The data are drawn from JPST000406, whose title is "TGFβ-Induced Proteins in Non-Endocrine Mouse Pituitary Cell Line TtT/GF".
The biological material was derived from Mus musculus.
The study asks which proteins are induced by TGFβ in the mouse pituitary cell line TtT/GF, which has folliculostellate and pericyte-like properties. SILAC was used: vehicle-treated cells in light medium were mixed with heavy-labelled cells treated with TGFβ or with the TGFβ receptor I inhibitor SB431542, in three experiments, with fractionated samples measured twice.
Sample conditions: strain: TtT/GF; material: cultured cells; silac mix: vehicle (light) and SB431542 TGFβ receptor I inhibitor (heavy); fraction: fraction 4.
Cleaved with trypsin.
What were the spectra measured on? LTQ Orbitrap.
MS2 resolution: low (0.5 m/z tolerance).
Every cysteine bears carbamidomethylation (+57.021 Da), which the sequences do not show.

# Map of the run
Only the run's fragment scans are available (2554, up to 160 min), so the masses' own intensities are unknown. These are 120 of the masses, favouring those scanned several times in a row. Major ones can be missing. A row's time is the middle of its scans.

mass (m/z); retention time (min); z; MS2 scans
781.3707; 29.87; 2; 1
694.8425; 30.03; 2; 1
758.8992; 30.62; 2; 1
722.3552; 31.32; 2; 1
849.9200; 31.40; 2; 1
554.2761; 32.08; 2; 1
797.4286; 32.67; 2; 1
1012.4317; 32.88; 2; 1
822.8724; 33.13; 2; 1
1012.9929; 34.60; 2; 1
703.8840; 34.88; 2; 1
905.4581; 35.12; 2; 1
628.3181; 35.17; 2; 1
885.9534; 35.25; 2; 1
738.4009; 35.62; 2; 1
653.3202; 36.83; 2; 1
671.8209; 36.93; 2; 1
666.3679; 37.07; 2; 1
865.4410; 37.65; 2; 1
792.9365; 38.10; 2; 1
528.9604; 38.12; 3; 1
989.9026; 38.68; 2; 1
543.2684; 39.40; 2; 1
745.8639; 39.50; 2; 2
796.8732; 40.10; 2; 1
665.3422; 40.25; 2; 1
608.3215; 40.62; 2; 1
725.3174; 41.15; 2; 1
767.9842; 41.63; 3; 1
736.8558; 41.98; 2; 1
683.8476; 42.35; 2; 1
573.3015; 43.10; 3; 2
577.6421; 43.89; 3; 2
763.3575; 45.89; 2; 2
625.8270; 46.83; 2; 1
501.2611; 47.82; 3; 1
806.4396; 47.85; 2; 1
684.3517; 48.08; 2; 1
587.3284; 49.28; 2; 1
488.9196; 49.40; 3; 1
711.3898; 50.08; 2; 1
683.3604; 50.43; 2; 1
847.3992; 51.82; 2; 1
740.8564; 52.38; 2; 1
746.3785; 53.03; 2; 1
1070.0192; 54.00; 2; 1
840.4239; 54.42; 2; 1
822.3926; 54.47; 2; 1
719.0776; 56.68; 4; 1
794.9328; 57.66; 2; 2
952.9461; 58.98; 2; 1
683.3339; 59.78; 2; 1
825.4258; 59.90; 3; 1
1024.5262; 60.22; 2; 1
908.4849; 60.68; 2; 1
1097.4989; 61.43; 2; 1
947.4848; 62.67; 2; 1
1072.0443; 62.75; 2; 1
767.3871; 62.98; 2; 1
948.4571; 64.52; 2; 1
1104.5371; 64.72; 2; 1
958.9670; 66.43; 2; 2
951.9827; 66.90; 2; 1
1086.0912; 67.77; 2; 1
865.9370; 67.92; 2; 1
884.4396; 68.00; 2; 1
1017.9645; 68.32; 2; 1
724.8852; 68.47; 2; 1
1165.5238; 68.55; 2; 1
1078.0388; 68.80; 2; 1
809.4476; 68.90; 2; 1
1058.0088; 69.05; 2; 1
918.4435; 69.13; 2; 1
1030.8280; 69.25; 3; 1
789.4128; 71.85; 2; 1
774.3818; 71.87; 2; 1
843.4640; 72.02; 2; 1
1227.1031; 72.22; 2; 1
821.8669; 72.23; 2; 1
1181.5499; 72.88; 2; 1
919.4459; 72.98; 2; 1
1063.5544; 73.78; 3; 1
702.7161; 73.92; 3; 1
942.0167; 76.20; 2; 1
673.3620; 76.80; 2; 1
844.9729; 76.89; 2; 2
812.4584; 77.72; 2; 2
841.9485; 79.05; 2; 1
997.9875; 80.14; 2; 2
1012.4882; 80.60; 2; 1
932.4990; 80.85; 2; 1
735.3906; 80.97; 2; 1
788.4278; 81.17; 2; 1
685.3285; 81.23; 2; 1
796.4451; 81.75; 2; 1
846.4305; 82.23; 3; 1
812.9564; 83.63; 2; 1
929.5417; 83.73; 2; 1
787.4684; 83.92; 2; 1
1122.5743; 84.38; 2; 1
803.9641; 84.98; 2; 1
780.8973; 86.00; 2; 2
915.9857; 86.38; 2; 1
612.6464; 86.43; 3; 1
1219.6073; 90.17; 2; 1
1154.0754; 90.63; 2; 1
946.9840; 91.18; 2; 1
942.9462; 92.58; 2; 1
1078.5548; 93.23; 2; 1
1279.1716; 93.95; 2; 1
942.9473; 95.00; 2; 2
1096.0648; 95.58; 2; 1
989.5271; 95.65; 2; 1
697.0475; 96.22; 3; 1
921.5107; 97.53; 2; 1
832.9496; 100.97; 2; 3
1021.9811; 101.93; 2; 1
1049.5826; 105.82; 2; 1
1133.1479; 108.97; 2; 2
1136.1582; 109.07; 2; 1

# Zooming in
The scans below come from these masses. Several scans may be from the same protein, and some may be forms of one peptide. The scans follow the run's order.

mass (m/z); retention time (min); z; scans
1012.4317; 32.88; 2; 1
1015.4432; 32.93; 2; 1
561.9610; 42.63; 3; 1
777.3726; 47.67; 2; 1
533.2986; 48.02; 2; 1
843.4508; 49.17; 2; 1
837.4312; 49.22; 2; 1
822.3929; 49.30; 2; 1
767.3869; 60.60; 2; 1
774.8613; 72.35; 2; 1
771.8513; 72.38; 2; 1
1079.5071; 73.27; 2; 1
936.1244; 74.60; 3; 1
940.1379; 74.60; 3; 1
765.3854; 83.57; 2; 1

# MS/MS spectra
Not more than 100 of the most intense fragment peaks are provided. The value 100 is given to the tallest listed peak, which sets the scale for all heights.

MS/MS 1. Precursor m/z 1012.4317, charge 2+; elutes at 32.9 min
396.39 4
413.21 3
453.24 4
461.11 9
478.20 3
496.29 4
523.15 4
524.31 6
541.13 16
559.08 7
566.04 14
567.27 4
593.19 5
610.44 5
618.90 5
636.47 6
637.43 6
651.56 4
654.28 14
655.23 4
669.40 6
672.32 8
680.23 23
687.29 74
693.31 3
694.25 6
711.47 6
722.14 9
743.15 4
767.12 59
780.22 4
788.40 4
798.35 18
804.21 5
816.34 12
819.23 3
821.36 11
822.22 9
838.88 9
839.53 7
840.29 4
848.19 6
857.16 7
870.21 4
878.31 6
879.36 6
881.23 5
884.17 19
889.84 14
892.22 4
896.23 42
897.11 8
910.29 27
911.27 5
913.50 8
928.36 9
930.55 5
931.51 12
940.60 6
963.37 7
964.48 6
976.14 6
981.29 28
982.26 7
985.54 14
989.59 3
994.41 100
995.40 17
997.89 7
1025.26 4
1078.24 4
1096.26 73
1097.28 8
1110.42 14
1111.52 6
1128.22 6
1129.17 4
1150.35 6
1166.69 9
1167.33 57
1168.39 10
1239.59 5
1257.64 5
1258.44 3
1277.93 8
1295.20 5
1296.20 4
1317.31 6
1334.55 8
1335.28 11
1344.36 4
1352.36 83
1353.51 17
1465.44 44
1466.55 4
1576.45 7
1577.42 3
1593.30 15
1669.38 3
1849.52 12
Top hit: SGTGQQLGQAAEESNCCAR (almost certain, 99%)
Peak assignments:
y4: 566.04
y5: 680.23
y6: 767.12
y7: 896.23
y8: 1025.26
y9: 1096.26
y10: 1167.33
y12: 1352.36
y13: 1465.44
y16(2+): 889.84
b6: 559.08
b9: 857.16
b10: 928.36
b12: 1128.22
b14: 1344.36
b18: 1849.52
y9-H2O: 1078.24
y10-NH3: 1150.35
y12-NH3: 1335.28
y14-NH3: 1576.45
b6-H2O: 541.13
b7-H2O: 654.28
b10-H2O: 910.29
b11-H2O: 981.29
b12-H2O: 1110.42
y7 iso1: 897.11
y9 iso1: 1097.28
b12-H2O iso1: 1111.52
b12 iso1: 1129.17
y10 iso1: 1168.39
y12 iso1: 1353.51
y13 iso1: 1466.55
y14-NH3 iso1: 1577.42

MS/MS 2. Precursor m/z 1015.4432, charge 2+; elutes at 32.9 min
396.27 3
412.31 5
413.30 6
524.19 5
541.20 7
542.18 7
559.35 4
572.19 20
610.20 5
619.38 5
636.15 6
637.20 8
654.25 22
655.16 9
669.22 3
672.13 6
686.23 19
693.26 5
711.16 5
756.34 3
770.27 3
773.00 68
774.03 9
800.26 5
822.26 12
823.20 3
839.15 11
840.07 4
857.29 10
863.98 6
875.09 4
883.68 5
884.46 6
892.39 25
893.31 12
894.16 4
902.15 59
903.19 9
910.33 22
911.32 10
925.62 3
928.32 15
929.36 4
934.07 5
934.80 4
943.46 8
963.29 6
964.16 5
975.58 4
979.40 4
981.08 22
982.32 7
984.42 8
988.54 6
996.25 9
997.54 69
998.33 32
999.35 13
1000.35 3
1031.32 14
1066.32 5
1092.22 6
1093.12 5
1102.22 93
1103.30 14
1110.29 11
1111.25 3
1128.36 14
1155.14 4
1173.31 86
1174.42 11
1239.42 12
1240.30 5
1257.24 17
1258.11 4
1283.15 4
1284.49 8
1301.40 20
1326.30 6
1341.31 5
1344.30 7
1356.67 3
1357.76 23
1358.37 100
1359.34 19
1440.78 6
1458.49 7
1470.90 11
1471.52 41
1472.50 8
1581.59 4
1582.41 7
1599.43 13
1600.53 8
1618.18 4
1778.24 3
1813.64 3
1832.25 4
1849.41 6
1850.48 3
Against scan 1, the neutral mass is about 6.02 Da heavier. The peaks in common include scan 1's b9, b10 and b12. Shifted by that mass: that scan's y4 to 572.19, y5 to 686.23, y6 to 773.00, y7 to 902.15, y8 to 1031.32.
Top hit: SGTGQQLGQAAEESNCCAR[+6.0201] (almost certain, 99%)
Peak assignments:
y4: 572.19
y5: 686.23
y6: 773.00
y7: 902.15
y8: 1031.32
y9: 1102.22
y10: 1173.31
y11: 1301.40
y12: 1358.37
y13: 1471.52
y14: 1599.43
y14(2+): 800.26
y17(2+): 943.46
b7: 672.13
b9: 857.29
b10: 928.32
b11: 999.35
b12: 1128.36
b15: 1458.49
y12-NH3: 1341.31
y14-H2O: 1581.59
b6-H2O: 541.20
b6-NH3: 542.18
b7-H2O: 654.25
b8-H2O: 711.16
b9-H2O: 839.15
b10-H2O: 910.33
b12-H2O: 1110.29
b13-H2O: 1239.42
y6 iso1: 774.03
b9-H2O iso1: 840.07
y7 iso1: 903.19
b10-H2O iso1: 911.32
b10 iso1: 929.36
b11 iso1: 1000.35
y9 iso1: 1103.30
y10 iso1: 1174.42
y12 iso1: 1359.34
y13 iso1: 1472.50

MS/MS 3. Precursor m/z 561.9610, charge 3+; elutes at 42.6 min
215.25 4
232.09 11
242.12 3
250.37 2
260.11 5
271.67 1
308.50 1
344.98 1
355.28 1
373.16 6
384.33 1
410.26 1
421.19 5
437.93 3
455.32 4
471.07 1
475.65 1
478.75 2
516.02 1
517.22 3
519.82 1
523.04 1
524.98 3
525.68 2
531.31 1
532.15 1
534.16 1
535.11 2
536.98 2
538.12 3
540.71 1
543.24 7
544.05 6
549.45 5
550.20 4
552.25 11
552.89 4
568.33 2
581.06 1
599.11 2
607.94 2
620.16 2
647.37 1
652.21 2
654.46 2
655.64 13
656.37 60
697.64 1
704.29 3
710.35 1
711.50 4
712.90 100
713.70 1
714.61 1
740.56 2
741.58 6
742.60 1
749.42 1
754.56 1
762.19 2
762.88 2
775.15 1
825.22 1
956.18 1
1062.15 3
Top hit: CVLPEEDSGELAK[+6.0201]PK[+6.0201] (almost certain, 99%)
Peak assignments:
y4: 455.32
y5: 568.33
y8(2+): 421.19
y10(2+): 543.24
y12(2+): 656.37
y13(2+): 712.90
b2: 260.11
b3: 373.16
b2-H2O: 242.12
a2 or y2-H2O: 232.09

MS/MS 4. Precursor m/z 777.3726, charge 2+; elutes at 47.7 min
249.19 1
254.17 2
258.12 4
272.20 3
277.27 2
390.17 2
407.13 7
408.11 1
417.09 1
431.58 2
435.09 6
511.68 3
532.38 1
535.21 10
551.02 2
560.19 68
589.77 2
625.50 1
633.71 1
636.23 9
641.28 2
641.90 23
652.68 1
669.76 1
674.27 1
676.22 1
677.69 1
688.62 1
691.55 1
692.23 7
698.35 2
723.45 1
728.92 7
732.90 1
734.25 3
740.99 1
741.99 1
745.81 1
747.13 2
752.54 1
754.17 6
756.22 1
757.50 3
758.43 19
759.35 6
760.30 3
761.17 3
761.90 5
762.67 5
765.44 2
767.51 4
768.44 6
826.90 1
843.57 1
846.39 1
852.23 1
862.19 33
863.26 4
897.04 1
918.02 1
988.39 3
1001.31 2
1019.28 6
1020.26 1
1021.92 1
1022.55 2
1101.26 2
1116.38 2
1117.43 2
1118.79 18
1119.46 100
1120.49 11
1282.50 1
Top hit: ASLYPCPETPQER[+6.0201] (almost certain, 99%)
Peak assignments:
y4: 535.21
y5: 636.23
y7: 862.19
y8(2+): 511.68
y9: 1119.46
y9(2+): 560.19
y10(2+): 641.90
y11(2+): 698.35
b3: 272.20
b4: 435.09
b6: 692.23
b9: 1019.28
b3-H2O: 254.17
a4: 407.13
prec-H2O(2+): 768.44
y7 iso1: 863.26
b9 iso1: 1020.26
y9 iso1: 1120.49

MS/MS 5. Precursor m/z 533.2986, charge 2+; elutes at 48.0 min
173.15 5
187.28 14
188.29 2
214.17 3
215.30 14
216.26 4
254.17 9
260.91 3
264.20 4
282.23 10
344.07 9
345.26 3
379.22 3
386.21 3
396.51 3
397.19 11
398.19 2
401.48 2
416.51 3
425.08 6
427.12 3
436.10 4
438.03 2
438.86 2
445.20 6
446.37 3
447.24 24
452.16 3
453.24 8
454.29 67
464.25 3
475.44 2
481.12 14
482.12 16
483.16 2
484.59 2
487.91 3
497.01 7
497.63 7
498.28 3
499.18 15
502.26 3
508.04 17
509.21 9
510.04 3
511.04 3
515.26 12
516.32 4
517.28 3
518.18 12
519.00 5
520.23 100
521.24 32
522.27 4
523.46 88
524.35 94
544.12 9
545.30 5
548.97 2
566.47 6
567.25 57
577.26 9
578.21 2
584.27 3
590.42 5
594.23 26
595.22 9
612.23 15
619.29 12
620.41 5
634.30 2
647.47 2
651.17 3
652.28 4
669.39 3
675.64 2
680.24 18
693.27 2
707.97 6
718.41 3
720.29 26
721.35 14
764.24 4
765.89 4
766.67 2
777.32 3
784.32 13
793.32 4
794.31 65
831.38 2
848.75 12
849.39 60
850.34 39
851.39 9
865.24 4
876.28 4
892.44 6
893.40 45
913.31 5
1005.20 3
Top hit: ATVNLLGDEK[+6.0201] (almost certain, 99%)
Peak assignments:
y2: 282.23
y3: 397.19
y4: 454.29
y5: 567.25
y6: 680.24
y7: 794.31
y8: 893.40
y8(2+): 447.24
b4: 386.21
b5: 499.18
b6: 612.23
b7: 669.39
b8: 784.32
b9: 913.31
y4-H2O: 436.10
y7-NH3: 777.32
b3-H2O: 254.17
b5-H2O: 481.12
b5-NH3: 482.12
b6-H2O: 594.23
b7-NH3: 652.28
prec-H2O(2+): 524.35
y3 iso1: 398.19
b5-NH3 iso1: 483.16

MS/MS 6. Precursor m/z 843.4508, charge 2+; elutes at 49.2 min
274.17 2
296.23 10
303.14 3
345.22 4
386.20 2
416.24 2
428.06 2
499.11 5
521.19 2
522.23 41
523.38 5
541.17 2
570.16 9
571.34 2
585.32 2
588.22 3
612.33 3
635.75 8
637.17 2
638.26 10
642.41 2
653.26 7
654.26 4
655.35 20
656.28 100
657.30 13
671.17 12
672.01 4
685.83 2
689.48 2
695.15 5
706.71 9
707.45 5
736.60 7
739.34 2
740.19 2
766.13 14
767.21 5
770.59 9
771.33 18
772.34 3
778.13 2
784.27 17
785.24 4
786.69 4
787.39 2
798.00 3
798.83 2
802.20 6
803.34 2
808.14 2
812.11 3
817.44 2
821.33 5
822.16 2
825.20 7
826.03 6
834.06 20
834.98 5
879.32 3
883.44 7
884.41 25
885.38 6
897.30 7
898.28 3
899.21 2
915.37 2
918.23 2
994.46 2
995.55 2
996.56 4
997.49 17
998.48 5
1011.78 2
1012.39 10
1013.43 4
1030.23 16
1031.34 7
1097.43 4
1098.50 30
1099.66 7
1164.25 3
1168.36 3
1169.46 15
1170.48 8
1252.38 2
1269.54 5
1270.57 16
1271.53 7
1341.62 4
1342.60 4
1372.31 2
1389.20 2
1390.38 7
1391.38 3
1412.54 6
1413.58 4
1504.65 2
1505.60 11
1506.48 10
Top hit: LCAATATILDK[+6.0201]PEDR[+6.0201] (almost certain, 99%)
Peak assignments:
y2: 296.23
y4: 522.23
y5: 656.28
y6: 771.33
y7: 884.41
y8: 997.49
y9: 1098.50
y10: 1169.46
y11: 1270.57
y11(2+): 635.75
y12: 1341.62
y13(2+): 706.71
b6: 588.22
b8: 802.20
b9: 915.37
b14: 1505.60
y5-H2O: 638.26
b5-H2O: 499.11
b6-H2O: 570.16
b8-H2O: 784.27
b9-H2O: 897.30
b10-H2O: 1012.39
b7-H2O or y12(2+): 671.17
y4 iso1: 523.38
b6-H2O iso1: 571.34
y5 iso1: 657.30
y6 iso1: 772.34
b8-H2O iso1: 785.24
b8 iso1: 803.34
y7 iso1: 885.38
b9-H2O iso1: 898.28
y8 iso1: 998.48
b10-H2O iso1: 1013.43
y9 iso1: 1099.66
y10 iso1: 1170.48
y11 iso1: 1271.53
y12 iso1: 1342.60
b14 iso1: 1506.48

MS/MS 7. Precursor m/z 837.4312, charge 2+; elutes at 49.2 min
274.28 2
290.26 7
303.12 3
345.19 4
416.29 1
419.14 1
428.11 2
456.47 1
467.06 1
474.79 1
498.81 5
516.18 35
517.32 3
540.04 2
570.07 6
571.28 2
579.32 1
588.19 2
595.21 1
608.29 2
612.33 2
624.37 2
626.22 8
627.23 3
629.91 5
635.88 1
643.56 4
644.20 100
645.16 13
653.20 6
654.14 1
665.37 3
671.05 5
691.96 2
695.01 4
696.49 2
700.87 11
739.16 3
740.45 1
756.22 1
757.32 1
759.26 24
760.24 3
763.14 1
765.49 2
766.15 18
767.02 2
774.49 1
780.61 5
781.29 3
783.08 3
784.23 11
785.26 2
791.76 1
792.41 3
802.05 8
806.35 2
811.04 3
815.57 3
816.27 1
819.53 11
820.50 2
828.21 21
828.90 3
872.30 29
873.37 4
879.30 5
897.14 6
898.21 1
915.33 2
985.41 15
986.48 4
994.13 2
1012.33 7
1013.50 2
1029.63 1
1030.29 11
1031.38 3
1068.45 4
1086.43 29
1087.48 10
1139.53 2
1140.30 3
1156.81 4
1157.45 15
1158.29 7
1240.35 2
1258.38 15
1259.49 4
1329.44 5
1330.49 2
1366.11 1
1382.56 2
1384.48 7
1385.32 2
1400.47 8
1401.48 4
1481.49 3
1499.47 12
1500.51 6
Against scan 6, this peptide measures about 12.04 Da lighter. Shared peaks include scan 6's b6, b8 and b9. Shifted by that mass: scan 6's y5 to 644.20, y6 to 759.26, y7 to 872.30, y8 to 985.41, y9 to 1086.43.
Top hit: LCAATATILDKPEDR (almost certain, 99%)
Peak assignments:
y4: 516.18
y5: 644.20
y6: 759.26
y7: 872.30
y8: 985.41
y9: 1086.43
y10: 1157.45
y11: 1258.38
y11(2+): 629.91
y12: 1329.44
y12(2+): 665.37
y13: 1400.47
y13(2+): 700.87
b3: 345.19
b6: 588.19
b8: 802.05
b9: 915.33
b10: 1030.29
b13: 1384.48
b14: 1499.47
y5-H2O: 626.22
y9-H2O: 1068.45
y10-H2O: 1139.53
b6-H2O: 570.07
b7-H2O: 671.05
b8-H2O: 784.23
b10-H2O: 1012.33
b14-H2O: 1481.49
prec-H2O(2+): 828.21
y4 iso1: 517.32
y5 iso1: 645.16
y6 iso1: 760.24
b8-H2O iso1: 785.26
y7 iso1: 873.37
y8 iso1: 986.48
b10-H2O iso1: 1013.50
b10 iso1: 1031.38
y9 iso1: 1087.48
y11 iso1: 1259.49
y12 iso1: 1330.49
b13 iso1: 1385.32
y13 iso1: 1401.48
b14 iso1: 1500.51

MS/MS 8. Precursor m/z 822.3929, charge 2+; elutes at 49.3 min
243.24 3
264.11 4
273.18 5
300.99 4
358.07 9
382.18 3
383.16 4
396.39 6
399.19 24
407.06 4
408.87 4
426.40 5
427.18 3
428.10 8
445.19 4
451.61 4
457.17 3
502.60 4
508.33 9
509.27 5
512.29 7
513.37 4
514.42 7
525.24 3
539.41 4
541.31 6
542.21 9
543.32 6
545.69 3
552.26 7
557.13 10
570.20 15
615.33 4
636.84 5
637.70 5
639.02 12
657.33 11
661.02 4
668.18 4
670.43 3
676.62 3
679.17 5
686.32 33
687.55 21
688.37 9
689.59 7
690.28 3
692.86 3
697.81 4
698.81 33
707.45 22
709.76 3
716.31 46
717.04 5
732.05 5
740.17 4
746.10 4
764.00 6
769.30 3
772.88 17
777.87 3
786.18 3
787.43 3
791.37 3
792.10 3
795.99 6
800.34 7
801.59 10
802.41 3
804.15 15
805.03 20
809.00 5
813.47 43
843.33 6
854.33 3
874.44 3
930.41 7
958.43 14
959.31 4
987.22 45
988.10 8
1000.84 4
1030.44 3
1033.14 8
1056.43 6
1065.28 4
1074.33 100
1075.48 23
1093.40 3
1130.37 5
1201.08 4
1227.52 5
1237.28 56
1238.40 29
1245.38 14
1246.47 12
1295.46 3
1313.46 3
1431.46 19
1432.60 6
Top hit: VIGHYSGEDATDAFR[+6.0201] (almost certain, 99%)
Peak assignments:
y3: 399.19
y5: 615.33
y6: 686.32
y7: 801.59
y9: 987.22
y10: 1074.33
y11: 1237.28
y13: 1431.46
y13(2+): 716.31
y14(2+): 772.88
b4: 407.06
b5: 570.20
b6: 657.33
b8: 843.33
b9: 958.43
b11: 1130.37
b12: 1245.38
y3-NH3: 382.18
y6-H2O: 668.18
y10-H2O: 1056.43
y13-H2O(2+): 707.45
b5-H2O: 552.26
b12-H2O: 1227.52
a5: 542.21
prec-H2O(2+): 813.47
y7 iso1: 802.41
b9 iso1: 959.31
y9 iso1: 988.10
y10 iso1: 1075.48
y11 iso1: 1238.40
b12 iso1: 1246.47
y13 iso1: 1432.60

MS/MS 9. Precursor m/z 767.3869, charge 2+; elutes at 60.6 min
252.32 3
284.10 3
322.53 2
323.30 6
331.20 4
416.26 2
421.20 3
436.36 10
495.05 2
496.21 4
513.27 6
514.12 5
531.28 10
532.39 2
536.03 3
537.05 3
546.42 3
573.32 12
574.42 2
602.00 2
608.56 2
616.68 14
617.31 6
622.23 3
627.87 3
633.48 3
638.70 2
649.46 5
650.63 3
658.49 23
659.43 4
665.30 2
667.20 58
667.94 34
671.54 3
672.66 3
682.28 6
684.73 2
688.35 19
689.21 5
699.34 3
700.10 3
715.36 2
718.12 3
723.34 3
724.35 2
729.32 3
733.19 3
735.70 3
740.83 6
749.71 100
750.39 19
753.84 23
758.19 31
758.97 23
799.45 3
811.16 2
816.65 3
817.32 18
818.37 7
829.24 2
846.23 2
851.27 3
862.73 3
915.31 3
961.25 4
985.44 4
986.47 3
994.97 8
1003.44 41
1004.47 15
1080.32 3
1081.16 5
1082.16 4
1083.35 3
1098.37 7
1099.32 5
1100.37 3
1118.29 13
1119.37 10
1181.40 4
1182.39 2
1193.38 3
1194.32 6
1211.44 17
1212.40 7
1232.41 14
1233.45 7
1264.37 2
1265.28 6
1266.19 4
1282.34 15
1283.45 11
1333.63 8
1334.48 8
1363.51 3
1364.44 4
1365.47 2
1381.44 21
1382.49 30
Top hit: SLTNDWEDHLAVK[+6.0201] (almost certain, 99%)
Peak assignments:
y3: 323.30
y4: 436.36
y5: 573.32
y6: 688.35
y7: 817.32
y8: 1003.44
y9: 1118.29
y10: 1232.41
y10(2+): 616.68
y11: 1333.63
y11(2+): 667.20
b4: 416.26
b5: 531.28
b7: 846.23
b8: 961.25
b9: 1098.37
b10: 1211.44
b11: 1282.34
b12: 1381.44
y7-H2O: 799.45
y8-H2O: 985.44
y11-H2O(2+): 658.49
b3-H2O: 284.10
b5-H2O: 513.27
b6-H2O: 699.34
b7-NH3: 829.24
b9-H2O: 1080.32
b10-H2O: 1193.38
b10-NH3: 1194.32
b11-H2O: 1264.37
b12-H2O: 1363.51
b12-NH3: 1364.44
prec-H2O(2+): 758.19
b5 iso1: 532.39
y5 iso1: 574.42
y8 iso1: 1004.47
b9 iso1: 1099.32
y9 iso1: 1119.37
b10 iso1: 1212.40
y10 iso1: 1233.45
b11 iso1: 1283.45
y11 iso1: 1334.48
b12-NH3 iso1: 1365.47

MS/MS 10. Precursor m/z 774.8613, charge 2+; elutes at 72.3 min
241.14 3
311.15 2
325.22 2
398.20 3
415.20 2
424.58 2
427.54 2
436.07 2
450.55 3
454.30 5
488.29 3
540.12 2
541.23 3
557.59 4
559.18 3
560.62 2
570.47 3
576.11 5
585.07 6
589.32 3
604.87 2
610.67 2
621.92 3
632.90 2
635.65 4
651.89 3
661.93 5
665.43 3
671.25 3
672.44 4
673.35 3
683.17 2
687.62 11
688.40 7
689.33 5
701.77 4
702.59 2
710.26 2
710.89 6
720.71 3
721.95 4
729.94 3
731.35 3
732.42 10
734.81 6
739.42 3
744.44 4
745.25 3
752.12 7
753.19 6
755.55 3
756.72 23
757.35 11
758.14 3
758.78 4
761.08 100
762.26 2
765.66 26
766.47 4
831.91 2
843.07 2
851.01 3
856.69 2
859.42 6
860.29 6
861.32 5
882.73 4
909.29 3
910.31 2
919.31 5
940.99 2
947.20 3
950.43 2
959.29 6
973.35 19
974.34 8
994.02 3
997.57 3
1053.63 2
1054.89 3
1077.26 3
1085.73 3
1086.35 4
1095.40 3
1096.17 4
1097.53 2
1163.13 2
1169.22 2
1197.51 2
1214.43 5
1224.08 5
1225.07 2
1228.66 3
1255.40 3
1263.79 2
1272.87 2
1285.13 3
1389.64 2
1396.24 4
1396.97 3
Top hit: SSCQIIQFMEGDK[+6.0201] (almost certain, 99%)
Peak assignments:
y3: 325.22
y4: 454.30
y5: 585.07
y6: 732.42
y7: 860.29
y8: 973.35
y9: 1086.35
y10: 1214.43
y11(2+): 687.62
b5: 576.11
b9: 1095.40
y4-H2O: 436.07
y10-NH3: 1197.51
b5-NH3: 559.18
b6-H2O: 671.25
prec-H2O(2+): 765.66
y8 iso1: 974.34

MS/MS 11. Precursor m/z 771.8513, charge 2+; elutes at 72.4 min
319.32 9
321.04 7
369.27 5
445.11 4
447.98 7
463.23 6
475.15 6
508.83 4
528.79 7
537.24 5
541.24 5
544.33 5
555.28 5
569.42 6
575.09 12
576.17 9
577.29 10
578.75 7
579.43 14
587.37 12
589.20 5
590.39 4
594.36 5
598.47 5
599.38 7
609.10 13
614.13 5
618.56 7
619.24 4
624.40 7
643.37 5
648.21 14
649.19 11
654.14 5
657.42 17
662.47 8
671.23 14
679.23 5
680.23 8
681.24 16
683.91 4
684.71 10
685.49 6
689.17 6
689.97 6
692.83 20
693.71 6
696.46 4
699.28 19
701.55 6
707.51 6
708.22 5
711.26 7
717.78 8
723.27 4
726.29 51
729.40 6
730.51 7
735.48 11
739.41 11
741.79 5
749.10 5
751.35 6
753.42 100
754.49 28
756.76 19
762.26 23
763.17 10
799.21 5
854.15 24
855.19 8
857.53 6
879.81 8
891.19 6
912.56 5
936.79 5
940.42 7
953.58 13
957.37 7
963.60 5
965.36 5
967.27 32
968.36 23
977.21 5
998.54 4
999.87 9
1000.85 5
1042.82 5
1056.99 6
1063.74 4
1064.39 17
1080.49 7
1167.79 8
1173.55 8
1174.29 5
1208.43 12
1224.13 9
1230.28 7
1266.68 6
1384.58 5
Relative to scan 10, this peptide measures about 6.02 Da lighter. Shifted by that mass: scan 10's y4 to 447.98, y6 to 726.29, y7 to 854.15, y8 to 967.27, y9 to 1080.49.
Top hit: SSCQIIQFMEGDK (almost certain, 99%)
Peak assignments:
y4: 447.98
y6: 726.29
y7: 854.15
y8: 967.27
y9: 1080.49
y10: 1208.43
y11(2+): 684.71
b6: 689.17
y6-H2O: 708.22
b4-H2O: 445.11
b6-H2O: 671.23
b7-H2O: 799.21
y7 iso1: 855.19
y8 iso1: 968.36

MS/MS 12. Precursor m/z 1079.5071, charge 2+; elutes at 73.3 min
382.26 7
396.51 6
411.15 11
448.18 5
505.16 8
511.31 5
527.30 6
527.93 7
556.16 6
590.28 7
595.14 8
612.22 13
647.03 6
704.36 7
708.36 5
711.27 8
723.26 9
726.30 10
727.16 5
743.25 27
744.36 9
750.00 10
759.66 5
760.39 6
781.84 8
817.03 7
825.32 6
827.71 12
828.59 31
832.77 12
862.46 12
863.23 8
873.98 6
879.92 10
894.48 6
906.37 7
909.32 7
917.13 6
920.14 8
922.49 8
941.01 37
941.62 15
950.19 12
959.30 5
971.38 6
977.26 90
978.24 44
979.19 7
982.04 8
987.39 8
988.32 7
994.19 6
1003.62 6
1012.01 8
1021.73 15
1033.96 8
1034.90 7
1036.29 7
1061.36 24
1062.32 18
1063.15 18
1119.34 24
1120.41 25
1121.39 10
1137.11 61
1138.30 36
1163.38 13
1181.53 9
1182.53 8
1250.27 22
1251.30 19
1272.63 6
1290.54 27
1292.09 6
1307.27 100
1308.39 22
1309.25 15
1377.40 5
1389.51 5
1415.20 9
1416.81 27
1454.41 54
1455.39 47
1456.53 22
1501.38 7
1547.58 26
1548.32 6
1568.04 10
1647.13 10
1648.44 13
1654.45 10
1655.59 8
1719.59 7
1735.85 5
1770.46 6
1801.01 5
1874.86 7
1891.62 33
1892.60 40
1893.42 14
Top hit: FIQDSIFGLCPHMTEDNK[+6.0201] (almost certain, 99%)
Peak assignments:
y5: 612.22
y6: 743.25
y8: 977.26
y9: 1137.11
y10: 1250.27
y11: 1307.27
y12: 1454.41
y14: 1654.45
y14(2+): 827.71
b6: 704.36
b10: 1181.53
b16: 1891.62
y5-NH3: 595.14
y8-H2O: 959.30
y9-H2O: 1119.34
b10-H2O: 1163.38
y6 iso1: 744.36
y8 iso1: 978.24
y9 iso1: 1138.30
y10 iso1: 1251.30
y11 iso1: 1308.39
y12 iso1: 1455.39
y14 iso1: 1655.59
b16 iso1: 1892.60

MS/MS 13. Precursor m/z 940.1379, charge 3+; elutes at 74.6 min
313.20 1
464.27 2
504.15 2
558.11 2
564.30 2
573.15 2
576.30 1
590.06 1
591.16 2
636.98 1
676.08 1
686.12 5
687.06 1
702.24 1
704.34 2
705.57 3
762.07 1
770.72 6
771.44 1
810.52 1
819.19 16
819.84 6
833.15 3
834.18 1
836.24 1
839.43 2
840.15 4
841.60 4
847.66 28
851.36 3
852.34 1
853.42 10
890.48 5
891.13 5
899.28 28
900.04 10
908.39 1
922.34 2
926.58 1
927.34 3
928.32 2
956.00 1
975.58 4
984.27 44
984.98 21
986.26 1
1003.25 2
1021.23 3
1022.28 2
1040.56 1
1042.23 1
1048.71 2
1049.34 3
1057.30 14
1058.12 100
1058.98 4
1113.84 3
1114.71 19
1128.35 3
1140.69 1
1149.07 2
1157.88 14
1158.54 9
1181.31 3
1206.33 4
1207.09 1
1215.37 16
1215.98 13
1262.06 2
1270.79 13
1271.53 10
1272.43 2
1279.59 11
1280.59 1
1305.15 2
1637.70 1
Top hit: FIQDSIFGLCPHMTEDNK[+6.0201]DLIQGK[+6.0201] (almost certain, 99%)
Peak assignments:
y5: 564.30
y14(2+): 819.19
y15(2+): 899.28
y17(2+): 984.27
y18(2+): 1058.12
y19(2+): 1114.71
y20(2+): 1157.88
y21(2+): 1215.37
y22(2+): 1279.59
y22(3+): 853.42
b4: 504.15
b6: 704.34
b7: 851.36
b19(2+): 1128.35
b22(2+): 1305.15
y17-H2O(2+): 975.58
y22-H2O(2+): 1270.79
y22-H2O(3+): 847.66
b5-H2O: 573.15
b7 iso1: 852.34

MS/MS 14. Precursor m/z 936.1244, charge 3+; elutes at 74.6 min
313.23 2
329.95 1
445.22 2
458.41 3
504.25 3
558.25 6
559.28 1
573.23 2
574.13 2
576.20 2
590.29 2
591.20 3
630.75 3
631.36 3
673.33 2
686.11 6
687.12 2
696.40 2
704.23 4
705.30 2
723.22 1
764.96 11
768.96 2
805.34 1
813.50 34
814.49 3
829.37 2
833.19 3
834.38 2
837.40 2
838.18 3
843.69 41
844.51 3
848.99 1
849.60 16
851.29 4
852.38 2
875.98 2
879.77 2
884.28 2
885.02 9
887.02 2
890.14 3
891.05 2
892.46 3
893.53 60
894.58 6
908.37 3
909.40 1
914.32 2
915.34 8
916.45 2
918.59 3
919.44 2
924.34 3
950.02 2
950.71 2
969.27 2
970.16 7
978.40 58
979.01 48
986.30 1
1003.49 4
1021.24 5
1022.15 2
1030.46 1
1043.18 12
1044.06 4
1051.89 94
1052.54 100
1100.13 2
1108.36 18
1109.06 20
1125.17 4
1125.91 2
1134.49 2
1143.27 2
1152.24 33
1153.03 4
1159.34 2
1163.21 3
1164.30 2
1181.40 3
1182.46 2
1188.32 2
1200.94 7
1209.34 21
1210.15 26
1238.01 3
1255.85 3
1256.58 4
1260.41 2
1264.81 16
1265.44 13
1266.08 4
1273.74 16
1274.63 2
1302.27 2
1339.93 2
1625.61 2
Compared with scan 13, this peptide measures about 12.04 Da lighter. Recurring here: that scan's b4, b6 and b7. Shifted by that mass, divided by the ion's charge: scan 13's y14(2+) to 813.50, y15(2+) to 893.53, y17(2+) to 978.40, y18(2+) to 1051.89, y19(2+) to 1108.36.
Top hit: FIQDSIFGLCPHMTEDNKDLIQGK (almost certain, 99%)
Peak assignments:
y4: 445.22
y5: 558.25
y6: 673.33
y12(2+): 696.40
y14(2+): 813.50
y15(2+): 893.53
y16(2+): 950.02
y17(2+): 978.40
y18(2+): 1051.89
y19(2+): 1108.36
y20(2+): 1152.24
y21(2+): 1209.34
y22(2+): 1273.74
y22(3+): 849.60
b4: 504.25
b5: 591.20
b6: 704.23
b7: 851.29
b8: 908.37
b19(2+): 1125.17
b21(2+): 1238.01
y18-H2O(2+): 1043.18
y22-H2O(2+): 1264.81
y22-NH3(2+): 1265.44
b5-H2O: 573.23
y13(2+) or b13-H2O(2+): 764.96
y5 iso1: 559.28
b6 iso1: 705.30
b7 iso1: 852.38
b8 iso1: 909.40

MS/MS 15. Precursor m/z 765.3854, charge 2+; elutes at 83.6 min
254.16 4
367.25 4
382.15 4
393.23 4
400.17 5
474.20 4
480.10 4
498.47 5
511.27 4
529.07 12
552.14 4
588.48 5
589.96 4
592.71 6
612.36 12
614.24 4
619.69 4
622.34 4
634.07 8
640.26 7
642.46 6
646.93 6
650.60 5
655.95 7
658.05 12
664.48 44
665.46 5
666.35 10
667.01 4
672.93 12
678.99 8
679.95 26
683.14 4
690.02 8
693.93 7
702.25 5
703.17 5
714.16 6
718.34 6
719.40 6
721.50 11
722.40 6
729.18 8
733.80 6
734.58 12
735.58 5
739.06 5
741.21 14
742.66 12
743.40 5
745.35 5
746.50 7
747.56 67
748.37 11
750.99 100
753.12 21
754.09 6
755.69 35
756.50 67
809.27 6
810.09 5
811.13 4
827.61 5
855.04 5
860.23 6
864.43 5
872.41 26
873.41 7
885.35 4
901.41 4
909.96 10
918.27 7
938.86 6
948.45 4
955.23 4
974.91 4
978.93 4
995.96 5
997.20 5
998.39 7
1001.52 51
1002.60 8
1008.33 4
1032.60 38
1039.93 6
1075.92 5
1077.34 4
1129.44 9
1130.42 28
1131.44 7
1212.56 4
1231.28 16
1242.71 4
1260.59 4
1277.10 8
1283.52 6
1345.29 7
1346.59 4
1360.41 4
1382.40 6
Top hit: SPNTEEIFNMLTK[+6.0201] (almost certain, 99%)
Peak assignments:
y2: 254.16
y3: 367.25
y5: 612.36
y7: 872.41
y8: 1001.52
y9: 1130.42
y10: 1231.28
b4: 400.17
b5: 529.07
b6: 658.05
b8: 918.27
b9: 1032.60
y6-H2O: 741.21
y11-H2O(2+): 664.48
b4-H2O: 382.15
b6-H2O: 640.26
b7-H2O: 753.12
b12-NH3: 1360.41
prec-H2O(2+): 756.50
y7 iso1: 873.41
y8 iso1: 1002.60
y9 iso1: 1131.44

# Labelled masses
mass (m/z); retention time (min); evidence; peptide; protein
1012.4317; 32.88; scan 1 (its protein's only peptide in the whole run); SGTGQQLGQAAEESNCCAR; Plscr3 (rests on one peptide)
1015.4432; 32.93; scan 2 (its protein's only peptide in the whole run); SGTGQQLGQAAEESNCCAR[+6.0201]; Plscr3 (rests on one peptide)
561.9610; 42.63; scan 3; CVLPEEDSGELAK[+6.0201]PK[+6.0201]; Strap
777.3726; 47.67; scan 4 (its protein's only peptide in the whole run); ASLYPCPETPQER[+6.0201]; Atp6v0a1 (rests on one peptide)
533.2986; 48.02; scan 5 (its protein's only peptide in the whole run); ATVNLLGDEK[+6.0201]; Reep5 (rests on one peptide)
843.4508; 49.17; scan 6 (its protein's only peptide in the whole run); LCAATATILDK[+6.0201]PEDR[+6.0201]; Ddt (rests on one peptide)
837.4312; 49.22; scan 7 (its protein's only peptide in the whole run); LCAATATILDKPEDR; Ddt (rests on one peptide)
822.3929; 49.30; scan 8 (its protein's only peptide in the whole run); VIGHYSGEDATDAFR[+6.0201]; Fads2 (rests on one peptide)
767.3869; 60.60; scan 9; SLTNDWEDHLAVK[+6.0201]; Hsp90ab1
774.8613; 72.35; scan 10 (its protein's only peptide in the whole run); SSCQIIQFMEGDK[+6.0201]; Dcaf8 (rests on one peptide)
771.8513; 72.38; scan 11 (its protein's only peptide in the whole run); SSCQIIQFMEGDK; Dcaf8 (rests on one peptide)
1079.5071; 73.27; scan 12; FIQDSIFGLCPHMTEDNK[+6.0201]; Pdia3
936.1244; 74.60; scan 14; FIQDSIFGLCPHMTEDNKDLIQGK; Pdia3
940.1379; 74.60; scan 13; FIQDSIFGLCPHMTEDNK[+6.0201]DLIQGK[+6.0201]; Pdia3
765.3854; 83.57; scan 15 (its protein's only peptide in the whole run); SPNTEEIFNMLTK[+6.0201]; Supt6h (rests on one peptide)

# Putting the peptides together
- Scans 12, 13 and 14: 2 peptides of Protein disulfide-isomerase A3 (Pdia3, P27773). These scans cover residues 235-258 of its 505 residues.